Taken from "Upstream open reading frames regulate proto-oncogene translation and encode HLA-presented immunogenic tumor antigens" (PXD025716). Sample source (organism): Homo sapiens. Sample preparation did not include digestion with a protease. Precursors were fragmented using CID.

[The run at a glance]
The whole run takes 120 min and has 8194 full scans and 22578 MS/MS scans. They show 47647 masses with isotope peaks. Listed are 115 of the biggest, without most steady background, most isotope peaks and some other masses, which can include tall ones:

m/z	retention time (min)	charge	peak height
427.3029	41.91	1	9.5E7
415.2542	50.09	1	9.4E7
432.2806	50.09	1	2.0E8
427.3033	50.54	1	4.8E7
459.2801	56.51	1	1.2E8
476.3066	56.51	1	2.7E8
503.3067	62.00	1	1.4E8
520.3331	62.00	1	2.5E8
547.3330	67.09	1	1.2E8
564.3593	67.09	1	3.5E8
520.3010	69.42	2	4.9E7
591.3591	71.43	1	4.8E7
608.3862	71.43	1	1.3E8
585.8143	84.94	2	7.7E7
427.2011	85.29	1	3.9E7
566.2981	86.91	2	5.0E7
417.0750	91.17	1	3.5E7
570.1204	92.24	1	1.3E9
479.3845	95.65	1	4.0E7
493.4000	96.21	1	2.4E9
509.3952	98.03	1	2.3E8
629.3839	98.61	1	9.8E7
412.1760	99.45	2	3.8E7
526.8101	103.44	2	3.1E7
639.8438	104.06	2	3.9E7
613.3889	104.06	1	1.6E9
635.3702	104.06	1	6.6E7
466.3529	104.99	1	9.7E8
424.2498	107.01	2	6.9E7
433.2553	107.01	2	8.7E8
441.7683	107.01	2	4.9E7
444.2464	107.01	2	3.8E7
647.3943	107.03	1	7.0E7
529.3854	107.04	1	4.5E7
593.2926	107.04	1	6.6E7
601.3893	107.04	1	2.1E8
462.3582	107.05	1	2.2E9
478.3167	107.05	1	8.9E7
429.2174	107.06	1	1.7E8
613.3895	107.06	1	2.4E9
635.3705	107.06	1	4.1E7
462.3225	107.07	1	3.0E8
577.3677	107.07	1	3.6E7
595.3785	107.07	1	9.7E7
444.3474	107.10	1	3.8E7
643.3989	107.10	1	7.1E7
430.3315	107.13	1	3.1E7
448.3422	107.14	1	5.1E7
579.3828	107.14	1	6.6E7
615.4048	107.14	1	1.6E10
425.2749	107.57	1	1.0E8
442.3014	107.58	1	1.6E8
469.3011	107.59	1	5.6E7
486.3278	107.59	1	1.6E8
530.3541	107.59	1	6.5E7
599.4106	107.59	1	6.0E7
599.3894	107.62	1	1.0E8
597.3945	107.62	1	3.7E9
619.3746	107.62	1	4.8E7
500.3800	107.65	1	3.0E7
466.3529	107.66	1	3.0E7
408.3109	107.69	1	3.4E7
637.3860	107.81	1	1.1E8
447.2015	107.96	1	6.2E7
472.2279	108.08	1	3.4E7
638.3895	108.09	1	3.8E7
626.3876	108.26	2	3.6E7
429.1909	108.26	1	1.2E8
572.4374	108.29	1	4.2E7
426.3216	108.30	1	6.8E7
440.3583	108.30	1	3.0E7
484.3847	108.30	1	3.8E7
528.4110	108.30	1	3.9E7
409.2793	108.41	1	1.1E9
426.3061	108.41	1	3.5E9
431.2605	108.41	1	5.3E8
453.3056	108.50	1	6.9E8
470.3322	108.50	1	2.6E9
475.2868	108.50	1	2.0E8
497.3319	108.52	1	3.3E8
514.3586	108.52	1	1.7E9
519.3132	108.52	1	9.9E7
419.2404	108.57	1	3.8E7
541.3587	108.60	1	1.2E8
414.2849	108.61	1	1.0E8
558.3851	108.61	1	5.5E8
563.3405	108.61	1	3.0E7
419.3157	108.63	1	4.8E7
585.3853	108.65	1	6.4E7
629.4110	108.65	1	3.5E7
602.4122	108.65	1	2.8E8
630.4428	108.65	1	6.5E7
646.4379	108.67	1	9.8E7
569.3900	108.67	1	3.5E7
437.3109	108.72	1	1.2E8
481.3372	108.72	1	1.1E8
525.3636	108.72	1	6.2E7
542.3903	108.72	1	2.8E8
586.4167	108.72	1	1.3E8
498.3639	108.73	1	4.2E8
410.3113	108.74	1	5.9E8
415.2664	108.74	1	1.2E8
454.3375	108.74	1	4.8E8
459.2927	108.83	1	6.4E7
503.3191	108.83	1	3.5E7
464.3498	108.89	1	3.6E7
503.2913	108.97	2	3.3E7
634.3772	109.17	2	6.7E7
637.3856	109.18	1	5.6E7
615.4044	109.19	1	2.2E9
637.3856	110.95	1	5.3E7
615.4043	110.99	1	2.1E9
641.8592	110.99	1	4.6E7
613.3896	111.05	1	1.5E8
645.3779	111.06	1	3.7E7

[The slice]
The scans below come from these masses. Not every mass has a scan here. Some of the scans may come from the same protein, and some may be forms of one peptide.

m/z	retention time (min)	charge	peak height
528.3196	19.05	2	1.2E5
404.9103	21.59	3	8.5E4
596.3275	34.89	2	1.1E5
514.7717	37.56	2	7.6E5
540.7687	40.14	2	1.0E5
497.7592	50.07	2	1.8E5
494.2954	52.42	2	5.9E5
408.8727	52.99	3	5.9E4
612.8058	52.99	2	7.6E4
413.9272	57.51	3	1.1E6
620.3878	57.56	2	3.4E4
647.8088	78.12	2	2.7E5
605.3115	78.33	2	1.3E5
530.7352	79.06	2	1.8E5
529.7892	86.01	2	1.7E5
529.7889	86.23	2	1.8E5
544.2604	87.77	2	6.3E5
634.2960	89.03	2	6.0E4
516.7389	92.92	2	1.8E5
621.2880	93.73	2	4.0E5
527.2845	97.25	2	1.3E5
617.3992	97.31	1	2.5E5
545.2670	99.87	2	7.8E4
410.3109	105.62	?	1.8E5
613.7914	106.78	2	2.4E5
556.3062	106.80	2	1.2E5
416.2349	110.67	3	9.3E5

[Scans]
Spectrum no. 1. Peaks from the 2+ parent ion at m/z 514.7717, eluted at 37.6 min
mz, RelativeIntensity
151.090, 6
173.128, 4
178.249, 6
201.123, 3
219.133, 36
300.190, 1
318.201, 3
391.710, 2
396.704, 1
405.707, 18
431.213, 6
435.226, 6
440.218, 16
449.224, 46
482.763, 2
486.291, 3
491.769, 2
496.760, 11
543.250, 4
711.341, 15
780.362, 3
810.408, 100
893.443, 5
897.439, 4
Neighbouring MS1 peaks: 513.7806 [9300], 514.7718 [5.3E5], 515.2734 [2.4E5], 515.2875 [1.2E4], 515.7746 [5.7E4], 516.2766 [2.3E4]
Call: SPRDSPAVSL 0.90
Source protein: Genetic suppressor element 1 (GSE1, Q14687)
Assigned peaks: y2-18 = 201.123, y2 = 219.133, y3-18 = 300.190, y3 = 318.201, b8-18^2+ = 396.704, b8^2+ = 405.707, b9-18^2+ = 440.218, b9^2+ = 449.224, y5 = 486.291, b5 = 543.250, b7 = 711.341, b8 = 810.408, b9 = 897.439

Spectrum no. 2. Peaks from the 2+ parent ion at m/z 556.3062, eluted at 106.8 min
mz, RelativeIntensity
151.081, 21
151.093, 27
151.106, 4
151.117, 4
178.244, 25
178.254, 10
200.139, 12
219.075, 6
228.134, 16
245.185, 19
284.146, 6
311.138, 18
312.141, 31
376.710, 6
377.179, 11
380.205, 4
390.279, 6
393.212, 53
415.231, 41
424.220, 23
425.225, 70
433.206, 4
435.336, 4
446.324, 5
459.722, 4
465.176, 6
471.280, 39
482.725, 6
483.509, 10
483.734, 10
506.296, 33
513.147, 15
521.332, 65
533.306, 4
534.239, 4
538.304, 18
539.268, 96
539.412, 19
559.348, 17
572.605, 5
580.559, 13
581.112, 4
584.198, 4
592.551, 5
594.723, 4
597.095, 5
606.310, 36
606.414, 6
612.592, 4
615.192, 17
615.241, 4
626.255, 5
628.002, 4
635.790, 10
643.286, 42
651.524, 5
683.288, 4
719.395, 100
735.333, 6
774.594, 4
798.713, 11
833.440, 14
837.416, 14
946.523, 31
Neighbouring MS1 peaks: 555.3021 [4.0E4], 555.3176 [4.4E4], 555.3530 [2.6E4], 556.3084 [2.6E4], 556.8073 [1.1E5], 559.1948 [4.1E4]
Call: LYTDIINIF 0.95
Source protein: Protein lifeguard 1 (GRINA, Q7Z429)
Assigned peaks: y3 = 393.212, y4 = 506.296, b5 = 606.310, b6 = 719.395, b7 = 833.440, b8 = 946.523

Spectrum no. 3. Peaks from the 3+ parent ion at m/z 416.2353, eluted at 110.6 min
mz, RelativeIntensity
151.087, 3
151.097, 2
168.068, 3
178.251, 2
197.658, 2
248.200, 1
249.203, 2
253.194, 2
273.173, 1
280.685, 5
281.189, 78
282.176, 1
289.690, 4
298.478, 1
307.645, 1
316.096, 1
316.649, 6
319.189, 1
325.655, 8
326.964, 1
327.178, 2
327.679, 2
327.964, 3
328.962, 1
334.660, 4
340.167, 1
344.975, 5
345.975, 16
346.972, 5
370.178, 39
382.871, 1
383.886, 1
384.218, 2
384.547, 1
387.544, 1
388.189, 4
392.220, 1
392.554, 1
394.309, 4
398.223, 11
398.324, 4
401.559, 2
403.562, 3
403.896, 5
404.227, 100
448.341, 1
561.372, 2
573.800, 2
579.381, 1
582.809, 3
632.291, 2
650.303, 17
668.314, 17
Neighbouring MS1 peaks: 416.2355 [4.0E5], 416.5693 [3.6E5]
Call: no reliable match

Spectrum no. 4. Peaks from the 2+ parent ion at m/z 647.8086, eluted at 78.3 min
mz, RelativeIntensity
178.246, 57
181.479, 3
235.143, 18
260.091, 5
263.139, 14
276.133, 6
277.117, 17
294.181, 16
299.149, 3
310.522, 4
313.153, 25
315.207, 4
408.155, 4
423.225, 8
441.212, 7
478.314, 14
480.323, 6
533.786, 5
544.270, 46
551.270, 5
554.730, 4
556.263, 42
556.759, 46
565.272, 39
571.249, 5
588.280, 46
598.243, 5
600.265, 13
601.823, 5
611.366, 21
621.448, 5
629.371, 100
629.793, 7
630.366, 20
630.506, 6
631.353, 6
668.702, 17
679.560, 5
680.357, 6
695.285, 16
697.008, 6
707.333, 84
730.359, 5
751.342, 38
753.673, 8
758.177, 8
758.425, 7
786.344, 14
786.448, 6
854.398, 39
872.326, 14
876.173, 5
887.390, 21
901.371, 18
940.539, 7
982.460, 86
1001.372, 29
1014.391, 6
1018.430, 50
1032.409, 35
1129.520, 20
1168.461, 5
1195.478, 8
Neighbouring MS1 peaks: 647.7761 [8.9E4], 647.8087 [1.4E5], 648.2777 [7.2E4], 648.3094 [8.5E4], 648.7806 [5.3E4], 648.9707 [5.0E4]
Call: KENTAYFQFF 0.99
Source protein: Microtubule-actin cross-linking factor 1, isoforms 1/2/3/4/5 (MACF1, Q9UPN3)
Assigned peaks: int FQ = 276.133, y2 = 313.153, y3 = 441.212, b5 = 544.270, b9-18^2+ = 556.263, b9-17^2+ = 556.759, b9^2+ = 565.272, y4-17 = 571.249, y4 = 588.280, b6 = 707.333, y5 = 751.342, b7 = 854.398, b8 = 982.460, b9 = 1129.520

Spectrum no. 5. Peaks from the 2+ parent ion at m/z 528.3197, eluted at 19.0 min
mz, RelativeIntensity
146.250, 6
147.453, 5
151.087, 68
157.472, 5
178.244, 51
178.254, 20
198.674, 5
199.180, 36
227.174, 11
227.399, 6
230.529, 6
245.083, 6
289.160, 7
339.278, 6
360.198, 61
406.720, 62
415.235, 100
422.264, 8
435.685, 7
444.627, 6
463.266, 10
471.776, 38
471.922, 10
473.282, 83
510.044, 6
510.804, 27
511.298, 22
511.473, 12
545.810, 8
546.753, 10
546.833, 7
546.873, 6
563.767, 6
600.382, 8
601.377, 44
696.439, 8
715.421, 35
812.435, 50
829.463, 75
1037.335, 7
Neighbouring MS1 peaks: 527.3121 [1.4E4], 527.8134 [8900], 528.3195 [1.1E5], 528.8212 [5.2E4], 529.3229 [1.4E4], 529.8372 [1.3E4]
Call: LINNKIANR 0.99
Source protein: 26S proteasome non-ATPase regulatory subunit 7 (PSMD7, P51665)
Assigned peaks: a2 = 199.180, b2 = 227.174, y2 = 289.160, y3 = 360.198, y7-17^2+ = 406.720, y7^2+ = 415.235, y8-17^2+ = 463.266, y8^2+ = 471.776, y4 = 473.282, y5 = 601.377, b6 = 696.439, y6 = 715.421, y7-17 = 812.435, y7 = 829.463

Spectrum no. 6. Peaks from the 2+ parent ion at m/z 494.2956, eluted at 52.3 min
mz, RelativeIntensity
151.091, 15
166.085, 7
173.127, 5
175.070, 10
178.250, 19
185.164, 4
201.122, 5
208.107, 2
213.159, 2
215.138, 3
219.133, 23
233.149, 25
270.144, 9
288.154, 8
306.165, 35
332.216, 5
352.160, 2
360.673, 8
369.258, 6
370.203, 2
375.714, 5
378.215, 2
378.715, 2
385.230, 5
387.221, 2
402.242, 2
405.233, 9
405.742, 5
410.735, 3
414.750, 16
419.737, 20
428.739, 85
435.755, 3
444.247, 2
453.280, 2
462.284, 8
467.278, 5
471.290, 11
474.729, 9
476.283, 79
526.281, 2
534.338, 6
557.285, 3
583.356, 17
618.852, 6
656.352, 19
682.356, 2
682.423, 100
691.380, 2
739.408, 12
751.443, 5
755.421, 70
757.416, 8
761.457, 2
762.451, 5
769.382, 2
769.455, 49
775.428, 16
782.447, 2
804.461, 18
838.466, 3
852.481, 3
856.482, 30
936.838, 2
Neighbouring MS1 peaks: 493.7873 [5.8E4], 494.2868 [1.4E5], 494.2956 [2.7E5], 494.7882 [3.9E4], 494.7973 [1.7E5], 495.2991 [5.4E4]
Call: LVRDVVSSL 0.99
Source protein: Suppressor of SWI4 1 homolog (PPAN, Q9NQ55)
Assigned peaks: int SS = 175.070, a2 = 185.164, y2-18 = 201.122, b2 = 213.159, y2 = 219.133, y3-18 = 288.154, y3 = 306.165, b3 = 369.258, b7^2+ = 385.230, y4-18 = 387.221, y4 = 405.233, b8-18^2+ = 419.737, b5 = 583.356, b6 = 682.423, b7-18 = 751.443, y7-18 = 757.416, b7 = 769.455, y7 = 775.428, b8 = 856.482

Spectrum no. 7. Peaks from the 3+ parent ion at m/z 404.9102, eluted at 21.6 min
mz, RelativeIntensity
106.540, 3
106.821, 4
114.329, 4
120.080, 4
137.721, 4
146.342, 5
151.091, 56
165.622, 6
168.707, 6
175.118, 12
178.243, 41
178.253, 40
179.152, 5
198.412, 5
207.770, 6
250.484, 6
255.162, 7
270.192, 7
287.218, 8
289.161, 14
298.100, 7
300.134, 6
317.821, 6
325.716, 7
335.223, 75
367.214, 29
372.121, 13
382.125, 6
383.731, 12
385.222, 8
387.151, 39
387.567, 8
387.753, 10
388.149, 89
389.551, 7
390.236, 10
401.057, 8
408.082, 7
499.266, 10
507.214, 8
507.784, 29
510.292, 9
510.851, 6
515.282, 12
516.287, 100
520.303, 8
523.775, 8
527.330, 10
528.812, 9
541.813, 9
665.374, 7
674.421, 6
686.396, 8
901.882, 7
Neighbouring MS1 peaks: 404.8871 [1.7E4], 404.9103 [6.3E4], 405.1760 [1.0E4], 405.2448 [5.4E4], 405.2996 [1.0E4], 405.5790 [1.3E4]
Call: RLKEGININR 0.98
Source protein: Chromosome-associated kinesin KIF4B (KIF4B, Q2VIQ3) (or a close relative)
Assigned peaks: y1 = 175.118, b4-18^2+ = 255.162, b2 = 270.192, y2 = 289.161, y3-17 = 385.222, y4-17 = 499.266, y4 = 516.287, y9-17^2+ = 520.303, b4 = 527.330, y9^2+ = 528.812, y6 = 686.396

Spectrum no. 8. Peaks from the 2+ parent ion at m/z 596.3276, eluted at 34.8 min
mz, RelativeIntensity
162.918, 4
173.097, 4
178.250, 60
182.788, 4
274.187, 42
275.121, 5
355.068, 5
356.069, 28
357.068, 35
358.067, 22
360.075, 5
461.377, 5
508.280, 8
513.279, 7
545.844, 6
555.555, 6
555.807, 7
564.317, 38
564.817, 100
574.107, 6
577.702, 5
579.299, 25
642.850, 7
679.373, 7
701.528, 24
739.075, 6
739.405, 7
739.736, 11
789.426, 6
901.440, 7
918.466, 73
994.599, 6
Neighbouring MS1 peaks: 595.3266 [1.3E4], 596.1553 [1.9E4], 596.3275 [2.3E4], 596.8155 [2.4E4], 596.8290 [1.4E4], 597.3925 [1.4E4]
Call: RVQEYLEVR 0.85; none of these 0.15
Source protein: Protein SLX4IP (SLX4IP, Q5VYV7)
Assigned peaks: y2 = 274.187, b4 = 513.279, y5 = 679.373, b6 = 789.426, b7-17 = 901.440, b7 = 918.466

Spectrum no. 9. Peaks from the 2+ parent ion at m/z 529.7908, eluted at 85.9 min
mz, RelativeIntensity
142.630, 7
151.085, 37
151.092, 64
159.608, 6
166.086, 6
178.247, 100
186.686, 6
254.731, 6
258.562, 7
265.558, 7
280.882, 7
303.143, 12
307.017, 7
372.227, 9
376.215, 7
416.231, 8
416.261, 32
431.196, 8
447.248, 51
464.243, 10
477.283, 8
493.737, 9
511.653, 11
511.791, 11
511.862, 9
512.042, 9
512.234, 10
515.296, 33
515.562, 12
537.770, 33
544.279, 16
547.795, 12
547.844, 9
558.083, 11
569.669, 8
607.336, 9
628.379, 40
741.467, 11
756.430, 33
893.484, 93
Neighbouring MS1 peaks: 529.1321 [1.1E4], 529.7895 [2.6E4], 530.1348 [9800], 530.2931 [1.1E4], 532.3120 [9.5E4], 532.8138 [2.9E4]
Call: GEMIIVLHF 0.99
Source protein: FACT complex subunit SPT16 (SUPT16H, Q9Y5B9)
Assigned peaks: y1 = 166.086, y2 = 303.143, y3 = 416.231, b4 = 431.196, b8^2+ = 447.248, y4 = 515.296, b5 = 544.279, y5 = 628.379, y6 = 741.467, b7 = 756.430, b8 = 893.484

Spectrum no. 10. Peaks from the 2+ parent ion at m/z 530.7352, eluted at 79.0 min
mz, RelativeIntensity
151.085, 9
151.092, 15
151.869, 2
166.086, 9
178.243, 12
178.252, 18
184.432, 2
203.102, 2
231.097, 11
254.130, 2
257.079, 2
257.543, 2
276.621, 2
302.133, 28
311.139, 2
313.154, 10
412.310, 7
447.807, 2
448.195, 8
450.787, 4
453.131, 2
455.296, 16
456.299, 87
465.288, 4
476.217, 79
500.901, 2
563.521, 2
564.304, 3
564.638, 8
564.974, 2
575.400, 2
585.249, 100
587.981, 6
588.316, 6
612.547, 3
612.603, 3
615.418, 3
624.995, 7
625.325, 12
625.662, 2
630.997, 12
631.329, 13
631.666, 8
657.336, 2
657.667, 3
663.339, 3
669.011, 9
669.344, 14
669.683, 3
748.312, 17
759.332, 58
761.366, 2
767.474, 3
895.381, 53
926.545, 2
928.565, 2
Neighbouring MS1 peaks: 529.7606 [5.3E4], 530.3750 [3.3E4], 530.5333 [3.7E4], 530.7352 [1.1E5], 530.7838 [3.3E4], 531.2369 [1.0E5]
Call: TEAPGEYFF 0.99
Source protein: Inosine-5'-monophosphate dehydrogenase 1 (IMPDH1, P20839) (or a close relative)
Assigned peaks: y1 = 166.086, a2 = 203.102, b2 = 231.097, b3 = 302.133, int YF = 311.139, y2 = 313.154, y3 = 476.217, b6 = 585.249, b7 = 748.312, y6 = 759.332, b8 = 895.381

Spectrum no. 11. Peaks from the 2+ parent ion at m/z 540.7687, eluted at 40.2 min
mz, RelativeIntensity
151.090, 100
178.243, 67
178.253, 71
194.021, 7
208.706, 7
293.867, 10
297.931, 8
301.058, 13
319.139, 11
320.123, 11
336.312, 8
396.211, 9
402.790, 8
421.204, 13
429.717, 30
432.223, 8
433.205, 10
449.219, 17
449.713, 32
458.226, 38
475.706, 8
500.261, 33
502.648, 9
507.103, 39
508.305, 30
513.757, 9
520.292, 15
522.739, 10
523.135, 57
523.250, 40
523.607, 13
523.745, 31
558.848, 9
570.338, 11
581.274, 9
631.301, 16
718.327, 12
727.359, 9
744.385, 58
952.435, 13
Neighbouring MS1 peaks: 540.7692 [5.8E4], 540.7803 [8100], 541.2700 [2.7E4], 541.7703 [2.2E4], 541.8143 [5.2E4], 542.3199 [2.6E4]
Call: KYAHMINGF 0.99
Source protein: Adenylosuccinate synthetase isozyme 2 (ADSS2, P30520)
Assigned peaks: y3-18 = 319.139, y3-17 = 320.123, b7-17^2+ = 421.204, b7^2+ = 429.717, y4-18 = 432.223, y4-17 = 433.205, b8-18^2+ = 449.219, b8-17^2+ = 449.713, b8^2+ = 458.226, b4 = 500.261, y5 = 581.274, b5 = 631.301, y6 = 718.327, b6-17 = 727.359, b6 = 744.385, y8 = 952.435

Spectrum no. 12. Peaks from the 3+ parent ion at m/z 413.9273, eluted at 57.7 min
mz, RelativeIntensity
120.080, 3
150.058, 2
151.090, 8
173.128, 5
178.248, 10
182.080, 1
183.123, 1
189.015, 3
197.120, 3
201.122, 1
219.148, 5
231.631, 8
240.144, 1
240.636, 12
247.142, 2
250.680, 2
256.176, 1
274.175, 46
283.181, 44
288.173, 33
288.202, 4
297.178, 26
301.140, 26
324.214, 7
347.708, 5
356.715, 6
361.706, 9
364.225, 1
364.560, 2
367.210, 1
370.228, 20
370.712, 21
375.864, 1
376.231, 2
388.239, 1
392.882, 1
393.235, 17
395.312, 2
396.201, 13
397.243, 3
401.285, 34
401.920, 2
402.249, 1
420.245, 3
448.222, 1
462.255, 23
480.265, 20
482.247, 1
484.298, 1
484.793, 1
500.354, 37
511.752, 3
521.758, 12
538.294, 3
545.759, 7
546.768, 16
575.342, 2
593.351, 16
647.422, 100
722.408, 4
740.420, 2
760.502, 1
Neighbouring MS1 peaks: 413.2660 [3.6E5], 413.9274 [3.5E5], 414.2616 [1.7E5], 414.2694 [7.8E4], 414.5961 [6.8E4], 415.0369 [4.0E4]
Call: RVHSIFVLRL 0.99
Source protein: Dol-P-Man:Man(5)GlcNAc(2)-PP-Dol alpha-1,3-mannosyltransferase (ALG3, Q92685)
Assigned peaks: b2-17^2+ = 120.080, int SI-28 = 173.128, b3^2+ = 197.120, int SI = 201.122, int FV-28 = 219.148, b4-18^2+ = 231.631, b4^2+ = 240.636, int FV = 247.142, y4^2+ = 250.680, b2 = 256.176, b5-18^2+ = 288.173, y2 = 288.202, b5^2+ = 297.178, y5^2+ = 324.214, b6-18^2+ = 361.706, b6^2+ = 370.712, b3 = 393.235, y3 = 401.285, b7^2+ = 420.245, b4-18 = 462.255, b4 = 480.265, y4 = 500.354, b5-18 = 575.342, b5 = 593.351, y5 = 647.422, b6-18 = 722.408, b6 = 740.420, y6 = 760.502

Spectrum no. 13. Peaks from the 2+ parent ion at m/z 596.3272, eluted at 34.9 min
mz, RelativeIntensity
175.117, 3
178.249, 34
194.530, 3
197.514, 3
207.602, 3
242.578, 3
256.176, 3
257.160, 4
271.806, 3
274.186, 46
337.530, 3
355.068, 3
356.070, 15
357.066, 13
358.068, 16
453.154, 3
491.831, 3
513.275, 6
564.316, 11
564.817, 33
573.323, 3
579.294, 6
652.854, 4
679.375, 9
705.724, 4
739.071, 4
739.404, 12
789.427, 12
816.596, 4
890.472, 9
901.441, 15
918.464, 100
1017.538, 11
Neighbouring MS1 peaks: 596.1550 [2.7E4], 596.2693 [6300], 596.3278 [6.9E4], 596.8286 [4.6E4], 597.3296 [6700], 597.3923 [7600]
Same precursor as scan 8 and at about the same time. Shared peaks include that scan's b4, b6, b7, y2 and y5.
Call: RVQEYLEVR 0.99
Source protein: Protein SLX4IP (SLX4IP, Q5VYV7)
Assigned peaks: y1 = 175.117, b2 = 256.176, y2-17 = 257.160, y2 = 274.186, b4 = 513.275, y5 = 679.375, b6 = 789.427, a7 = 890.472, b7-17 = 901.441, b7 = 918.464, b8 = 1017.538

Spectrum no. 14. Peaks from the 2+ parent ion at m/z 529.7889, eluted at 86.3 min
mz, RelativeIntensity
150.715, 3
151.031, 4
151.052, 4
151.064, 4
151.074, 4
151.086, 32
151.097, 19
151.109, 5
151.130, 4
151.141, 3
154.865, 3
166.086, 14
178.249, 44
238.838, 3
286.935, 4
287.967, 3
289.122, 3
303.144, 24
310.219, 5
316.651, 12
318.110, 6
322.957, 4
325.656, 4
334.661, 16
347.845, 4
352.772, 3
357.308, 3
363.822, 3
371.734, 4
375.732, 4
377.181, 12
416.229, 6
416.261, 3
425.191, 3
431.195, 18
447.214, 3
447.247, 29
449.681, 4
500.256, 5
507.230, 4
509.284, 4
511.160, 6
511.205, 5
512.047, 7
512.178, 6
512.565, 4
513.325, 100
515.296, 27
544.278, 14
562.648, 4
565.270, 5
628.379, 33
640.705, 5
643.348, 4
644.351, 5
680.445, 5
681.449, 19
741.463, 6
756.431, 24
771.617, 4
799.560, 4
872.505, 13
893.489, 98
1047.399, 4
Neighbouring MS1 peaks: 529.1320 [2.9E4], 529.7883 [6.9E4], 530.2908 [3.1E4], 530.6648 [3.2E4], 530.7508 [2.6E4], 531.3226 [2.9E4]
Same precursor as scan 9 and at about the same time. The peaks in common include scan 9's b8, b8^2+, y1, y2, y3, y4, y5 and y6.
Call: GEMIIVLHF 0.99
Source protein: FACT complex subunit SPT16 (SUPT16H, Q9Y5B9)
Assigned peaks: y1 = 166.086, y2 = 303.144, b3 = 318.110, y3 = 416.229, b4 = 431.195, b8^2+ = 447.247, y4 = 515.296, b5 = 544.278, y5 = 628.379, b6 = 643.348, y6 = 741.463, b7 = 756.431, y7 = 872.505, b8 = 893.489

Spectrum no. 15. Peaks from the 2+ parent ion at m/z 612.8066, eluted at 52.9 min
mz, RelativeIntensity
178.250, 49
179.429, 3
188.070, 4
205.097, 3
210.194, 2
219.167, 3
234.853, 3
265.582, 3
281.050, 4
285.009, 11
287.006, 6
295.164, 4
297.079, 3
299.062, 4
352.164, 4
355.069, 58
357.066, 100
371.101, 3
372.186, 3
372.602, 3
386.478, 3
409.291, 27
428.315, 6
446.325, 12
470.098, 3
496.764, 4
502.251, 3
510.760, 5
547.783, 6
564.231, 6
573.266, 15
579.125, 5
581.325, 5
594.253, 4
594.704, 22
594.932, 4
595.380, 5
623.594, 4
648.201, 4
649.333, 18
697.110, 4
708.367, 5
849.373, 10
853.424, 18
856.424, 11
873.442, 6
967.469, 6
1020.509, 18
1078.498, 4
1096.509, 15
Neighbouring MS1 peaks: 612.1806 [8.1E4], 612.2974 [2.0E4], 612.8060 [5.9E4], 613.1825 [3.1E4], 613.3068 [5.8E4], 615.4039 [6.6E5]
Call: KENPKEFFW 0.99
Source protein: RNA ligase 1 (RLIG1, Q8N999)
Assigned peaks: y1 = 205.097, y2 = 352.164, b3 = 372.186, b8-17^2+ = 502.251, b8^2+ = 510.760, b6-18 = 708.367, y6 = 853.424, b7-17 = 856.424, b7 = 873.442, y7 = 967.469, b8 = 1020.509, y8-18 = 1078.498, y8 = 1096.509

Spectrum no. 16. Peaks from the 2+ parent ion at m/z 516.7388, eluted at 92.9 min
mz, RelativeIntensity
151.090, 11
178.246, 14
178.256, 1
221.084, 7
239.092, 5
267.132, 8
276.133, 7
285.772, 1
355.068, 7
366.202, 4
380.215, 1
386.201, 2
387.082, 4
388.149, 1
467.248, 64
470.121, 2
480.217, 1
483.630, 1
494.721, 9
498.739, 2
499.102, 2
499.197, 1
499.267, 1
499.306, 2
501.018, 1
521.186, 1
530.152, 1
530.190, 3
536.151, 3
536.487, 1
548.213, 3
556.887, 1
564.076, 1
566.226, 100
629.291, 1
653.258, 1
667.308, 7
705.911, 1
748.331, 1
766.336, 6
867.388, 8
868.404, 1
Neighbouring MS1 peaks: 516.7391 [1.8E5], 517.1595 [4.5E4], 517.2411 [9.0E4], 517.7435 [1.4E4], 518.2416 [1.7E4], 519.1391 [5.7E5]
Call: TEMGFSITF 0.99
Source protein: Microtubule-actin cross-linking factor 1, isoforms 1/2/3/4/5 (MACF1, Q9UPN3)
Assigned peaks: y2 = 267.132, y3 = 380.215, y4 = 467.248, b5-18 = 548.213, b5 = 566.226, b6 = 653.258, b7-18 = 748.331, b7 = 766.336, b8 = 867.388

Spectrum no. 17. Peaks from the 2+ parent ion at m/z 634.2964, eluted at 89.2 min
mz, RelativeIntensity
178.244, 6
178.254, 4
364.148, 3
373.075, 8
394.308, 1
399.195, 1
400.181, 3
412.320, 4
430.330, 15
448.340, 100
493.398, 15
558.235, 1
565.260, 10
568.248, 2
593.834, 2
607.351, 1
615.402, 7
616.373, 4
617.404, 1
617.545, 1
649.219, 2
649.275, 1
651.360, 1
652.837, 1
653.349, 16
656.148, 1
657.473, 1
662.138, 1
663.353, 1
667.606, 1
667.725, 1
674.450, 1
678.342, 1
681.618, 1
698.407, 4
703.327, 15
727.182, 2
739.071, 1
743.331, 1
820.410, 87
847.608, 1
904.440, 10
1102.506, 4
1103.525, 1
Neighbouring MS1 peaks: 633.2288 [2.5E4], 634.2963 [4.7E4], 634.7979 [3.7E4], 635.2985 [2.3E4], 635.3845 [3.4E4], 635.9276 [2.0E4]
Call: SEFPEIDGQVF 0.90
Source protein: ATP-binding cassette sub-family F member 3 (ABCF3, Q9NUQ8)
Assigned peaks: b3 = 364.148, y5 = 565.260, y6 = 678.342, b6 = 703.327, y8 = 904.440, b10 = 1102.506

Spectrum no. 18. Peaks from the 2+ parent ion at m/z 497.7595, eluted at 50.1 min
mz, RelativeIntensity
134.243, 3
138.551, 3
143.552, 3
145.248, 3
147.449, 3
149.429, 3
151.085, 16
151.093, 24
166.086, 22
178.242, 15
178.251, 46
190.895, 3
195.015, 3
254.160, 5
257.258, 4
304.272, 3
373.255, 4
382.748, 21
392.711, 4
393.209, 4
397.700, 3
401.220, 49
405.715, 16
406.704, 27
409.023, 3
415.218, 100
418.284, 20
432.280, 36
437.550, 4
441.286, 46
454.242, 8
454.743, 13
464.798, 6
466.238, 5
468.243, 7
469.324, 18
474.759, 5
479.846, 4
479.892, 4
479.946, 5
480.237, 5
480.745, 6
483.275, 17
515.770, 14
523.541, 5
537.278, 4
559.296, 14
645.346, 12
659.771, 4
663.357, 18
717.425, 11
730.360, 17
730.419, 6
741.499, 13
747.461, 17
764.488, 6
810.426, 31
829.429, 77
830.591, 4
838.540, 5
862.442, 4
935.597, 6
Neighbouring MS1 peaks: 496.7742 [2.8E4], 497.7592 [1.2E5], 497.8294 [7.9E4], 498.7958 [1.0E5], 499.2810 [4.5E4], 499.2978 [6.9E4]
Call: SPFARGNVF 0.99
Source protein: Centrosome and spindle pole-associated protein 1 (CSPP1, Q1MSJ5)
Assigned peaks: y1 = 166.086, y7^2+ = 405.715, b8-17^2+ = 406.704, b8^2+ = 415.218, y8^2+ = 454.242, b5 = 559.296, y6 = 663.357, b7 = 730.360, y7 = 810.426, b8 = 829.429

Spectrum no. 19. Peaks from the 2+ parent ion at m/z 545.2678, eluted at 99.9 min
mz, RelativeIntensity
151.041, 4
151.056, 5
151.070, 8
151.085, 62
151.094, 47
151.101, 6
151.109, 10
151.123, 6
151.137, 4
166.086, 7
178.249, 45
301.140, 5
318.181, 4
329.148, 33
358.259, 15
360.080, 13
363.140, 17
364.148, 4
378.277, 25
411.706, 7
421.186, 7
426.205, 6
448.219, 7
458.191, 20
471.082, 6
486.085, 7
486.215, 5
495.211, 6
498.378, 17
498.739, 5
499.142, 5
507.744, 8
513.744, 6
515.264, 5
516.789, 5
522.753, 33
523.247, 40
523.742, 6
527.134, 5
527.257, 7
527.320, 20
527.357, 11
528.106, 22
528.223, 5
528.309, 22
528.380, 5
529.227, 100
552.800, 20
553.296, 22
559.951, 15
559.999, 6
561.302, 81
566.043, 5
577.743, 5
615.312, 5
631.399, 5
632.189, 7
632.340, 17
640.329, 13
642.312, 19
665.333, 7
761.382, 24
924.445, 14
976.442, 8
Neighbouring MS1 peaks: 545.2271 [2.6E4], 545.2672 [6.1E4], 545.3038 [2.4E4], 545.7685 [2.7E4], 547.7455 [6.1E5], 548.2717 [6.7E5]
Call: GYLNIAEYF 0.99
Source protein: Protein phosphatase 1 regulatory subunit 12B (PPP1R12B, O60237)
Assigned peaks: y1 = 166.086, y2 = 329.148, int AEY = 364.148, b4 = 448.219, y3 = 458.191, y4 = 529.227, b5 = 561.302, b6-17 = 615.312, b6 = 632.340, y5 = 642.312, b7 = 761.382, b8 = 924.445

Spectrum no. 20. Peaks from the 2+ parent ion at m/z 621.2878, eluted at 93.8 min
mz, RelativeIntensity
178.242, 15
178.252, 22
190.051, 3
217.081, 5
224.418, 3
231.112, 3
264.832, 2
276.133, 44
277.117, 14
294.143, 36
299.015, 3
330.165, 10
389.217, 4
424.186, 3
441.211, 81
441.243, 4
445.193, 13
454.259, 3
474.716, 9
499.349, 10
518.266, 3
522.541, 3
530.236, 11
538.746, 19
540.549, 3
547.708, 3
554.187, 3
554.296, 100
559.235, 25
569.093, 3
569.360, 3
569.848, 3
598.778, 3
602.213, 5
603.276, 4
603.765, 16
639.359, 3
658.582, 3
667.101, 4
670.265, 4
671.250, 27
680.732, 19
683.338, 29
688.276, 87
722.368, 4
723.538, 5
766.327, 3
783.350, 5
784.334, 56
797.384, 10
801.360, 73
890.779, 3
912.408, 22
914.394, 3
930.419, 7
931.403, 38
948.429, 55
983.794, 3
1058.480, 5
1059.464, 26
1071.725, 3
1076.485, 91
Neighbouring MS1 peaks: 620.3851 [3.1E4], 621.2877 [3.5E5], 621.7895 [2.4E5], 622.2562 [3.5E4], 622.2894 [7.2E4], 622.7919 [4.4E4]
Call: SEIDNELFQF 0.99
Source protein: NEDD4-binding protein 2-like 2 (N4BP2L2, Q92802)
Assigned peaks: b2 = 217.081, y2-18 = 276.133, y2-17 = 277.117, y2 = 294.143, b3 = 330.165, int LFQ = 389.217, y3-17 = 424.186, y3 = 441.211, b4 = 445.193, y4 = 554.296, b5 = 559.235, b6-18 = 670.265, b6-17 = 671.250, y5 = 683.338, b6 = 688.276, b7-18 = 783.350, b7-17 = 784.334, y6 = 797.384, b7 = 801.360, y7 = 912.408, b8-18 = 930.419, b8-17 = 931.403, b8 = 948.429, b9-18 = 1058.480, b9-17 = 1059.464, b9 = 1076.485

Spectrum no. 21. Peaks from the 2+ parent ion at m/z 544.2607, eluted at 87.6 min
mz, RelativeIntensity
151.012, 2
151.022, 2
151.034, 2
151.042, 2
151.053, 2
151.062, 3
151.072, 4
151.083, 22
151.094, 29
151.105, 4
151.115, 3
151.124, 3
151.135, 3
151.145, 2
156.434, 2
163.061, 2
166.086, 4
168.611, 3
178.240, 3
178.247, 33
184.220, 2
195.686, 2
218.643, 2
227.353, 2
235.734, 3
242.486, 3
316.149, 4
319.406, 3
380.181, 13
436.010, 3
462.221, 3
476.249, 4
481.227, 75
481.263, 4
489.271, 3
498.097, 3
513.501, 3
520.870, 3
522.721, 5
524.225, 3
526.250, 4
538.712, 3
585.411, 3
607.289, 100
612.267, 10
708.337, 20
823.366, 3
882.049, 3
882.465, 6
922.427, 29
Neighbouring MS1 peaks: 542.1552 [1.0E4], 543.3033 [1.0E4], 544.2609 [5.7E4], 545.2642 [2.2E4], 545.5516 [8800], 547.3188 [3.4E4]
Call: AYQLMTDVF 0.99
Source protein: Pumilio homolog 2 (PUM2, Q8TB72)
Assigned peaks: y1 = 166.086, int TDV = 316.149, y3 = 380.181, b4 = 476.249, y4 = 481.227, b5 = 607.289, y5 = 612.267, b6 = 708.337, b7 = 823.366, b8 = 922.427

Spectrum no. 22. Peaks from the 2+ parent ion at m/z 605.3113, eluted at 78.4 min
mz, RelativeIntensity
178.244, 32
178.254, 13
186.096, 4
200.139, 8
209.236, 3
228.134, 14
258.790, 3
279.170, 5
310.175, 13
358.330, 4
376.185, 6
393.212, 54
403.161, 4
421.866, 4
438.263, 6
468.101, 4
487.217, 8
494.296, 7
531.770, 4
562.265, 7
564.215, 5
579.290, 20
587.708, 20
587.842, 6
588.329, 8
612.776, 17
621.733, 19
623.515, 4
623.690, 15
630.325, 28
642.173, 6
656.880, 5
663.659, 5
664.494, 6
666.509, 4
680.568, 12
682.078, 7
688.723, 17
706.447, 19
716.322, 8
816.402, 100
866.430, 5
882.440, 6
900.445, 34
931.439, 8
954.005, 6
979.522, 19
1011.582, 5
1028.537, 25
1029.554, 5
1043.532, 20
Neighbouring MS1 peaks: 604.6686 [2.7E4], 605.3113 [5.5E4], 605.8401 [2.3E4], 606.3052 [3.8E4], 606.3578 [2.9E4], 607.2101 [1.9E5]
Call: TELDAWLAKY 0.95
Source protein: UPF0696 protein C11orf68 (C11orf68, Q9H3H3)
Assigned peaks: y2 = 310.175, y4 = 494.296, b6 = 716.322, y7 = 866.430, b8-18 = 882.440, b8 = 900.445, y8 = 979.522, b9 = 1028.537

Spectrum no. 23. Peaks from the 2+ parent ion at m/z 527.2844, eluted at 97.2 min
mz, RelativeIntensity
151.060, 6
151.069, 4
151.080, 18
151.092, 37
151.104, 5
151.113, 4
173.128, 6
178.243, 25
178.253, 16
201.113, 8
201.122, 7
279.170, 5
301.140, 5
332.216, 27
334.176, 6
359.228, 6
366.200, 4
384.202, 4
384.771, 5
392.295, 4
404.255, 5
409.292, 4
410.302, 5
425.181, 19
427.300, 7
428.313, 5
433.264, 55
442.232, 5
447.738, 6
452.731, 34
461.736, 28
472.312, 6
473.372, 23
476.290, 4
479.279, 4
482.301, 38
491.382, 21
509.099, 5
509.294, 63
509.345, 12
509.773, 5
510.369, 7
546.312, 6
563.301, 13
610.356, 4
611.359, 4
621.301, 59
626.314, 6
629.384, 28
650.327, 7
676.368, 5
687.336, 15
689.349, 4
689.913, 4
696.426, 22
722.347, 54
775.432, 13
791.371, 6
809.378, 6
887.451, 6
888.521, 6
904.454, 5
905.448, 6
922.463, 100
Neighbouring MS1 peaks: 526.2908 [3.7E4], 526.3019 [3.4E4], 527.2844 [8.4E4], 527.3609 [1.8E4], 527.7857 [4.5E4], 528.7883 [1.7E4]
Call: FYNPVTSLL 0.99
Source protein: Ribosome biogenesis protein BMS1 homolog (BMS1, Q14692)
Assigned peaks: y3 = 332.216, b3 = 425.181, y4 = 433.264, b5 = 621.301, y6 = 629.384, b6 = 722.347, b7-18 = 791.371, b7 = 809.378, b8-18 = 904.454, b8 = 922.463

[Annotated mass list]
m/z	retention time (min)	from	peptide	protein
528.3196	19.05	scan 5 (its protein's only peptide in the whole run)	LINNKIANR	PSMD7 (rests on one peptide)
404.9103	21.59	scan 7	RLKEGININR	KIF4B (or a close relative)
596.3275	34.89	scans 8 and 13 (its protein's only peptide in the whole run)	RVQEYLEVR	SLX4IP (rests on one peptide)
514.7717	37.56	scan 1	SPRDSPAVSL	GSE1
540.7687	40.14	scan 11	KYAHMINGF	ADSS2
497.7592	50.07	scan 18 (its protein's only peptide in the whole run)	SPFARGNVF	CSPP1 (rests on one peptide)
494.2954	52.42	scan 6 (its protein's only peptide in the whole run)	LVRDVVSSL	PPAN (rests on one peptide)
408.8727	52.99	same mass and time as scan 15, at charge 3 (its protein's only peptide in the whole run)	KENPKEFFW	RLIG1 (rests on one peptide)
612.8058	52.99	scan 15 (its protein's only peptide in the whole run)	KENPKEFFW	RLIG1 (rests on one peptide)
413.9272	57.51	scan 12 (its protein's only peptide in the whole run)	RVHSIFVLRL	ALG3 (rests on one peptide)
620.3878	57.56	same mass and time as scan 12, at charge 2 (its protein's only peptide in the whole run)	RVHSIFVLRL	ALG3 (rests on one peptide)
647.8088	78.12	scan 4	KENTAYFQFF	MACF1
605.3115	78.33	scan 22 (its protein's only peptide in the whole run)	TELDAWLAKY	C11orf68 (rests on one peptide)
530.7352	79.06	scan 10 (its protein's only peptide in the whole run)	TEAPGEYFF	IMPDH1 (or a close relative) (rests on one peptide)
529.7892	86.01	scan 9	GEMIIVLHF	SUPT16H
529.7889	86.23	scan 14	GEMIIVLHF	SUPT16H
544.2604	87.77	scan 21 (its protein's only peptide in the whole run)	AYQLMTDVF	PUM2 (rests on one peptide)
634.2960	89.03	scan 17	SEFPEIDGQVF	ABCF3
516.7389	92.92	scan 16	TEMGFSITF	MACF1
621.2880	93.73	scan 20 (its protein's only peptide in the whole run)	SEIDNELFQF	N4BP2L2 (rests on one peptide)
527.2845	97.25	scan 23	FYNPVTSLL	BMS1
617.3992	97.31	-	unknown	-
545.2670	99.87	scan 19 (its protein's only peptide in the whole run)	GYLNIAEYF	PPP1R12B (rests on one peptide)
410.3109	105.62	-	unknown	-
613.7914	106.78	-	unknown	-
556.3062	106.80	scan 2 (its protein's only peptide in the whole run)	LYTDIINIF	GRINA (rests on one peptide)
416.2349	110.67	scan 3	unknown	-

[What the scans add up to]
- Scans 4 and 16: 2 peptides of Microtubule-actin cross-linking factor 1, isoforms 1/2/3/4/5 (MACF1, Q9UPN3). These scans cover residues 783-792 and 3036-3044 of its 7388 residues.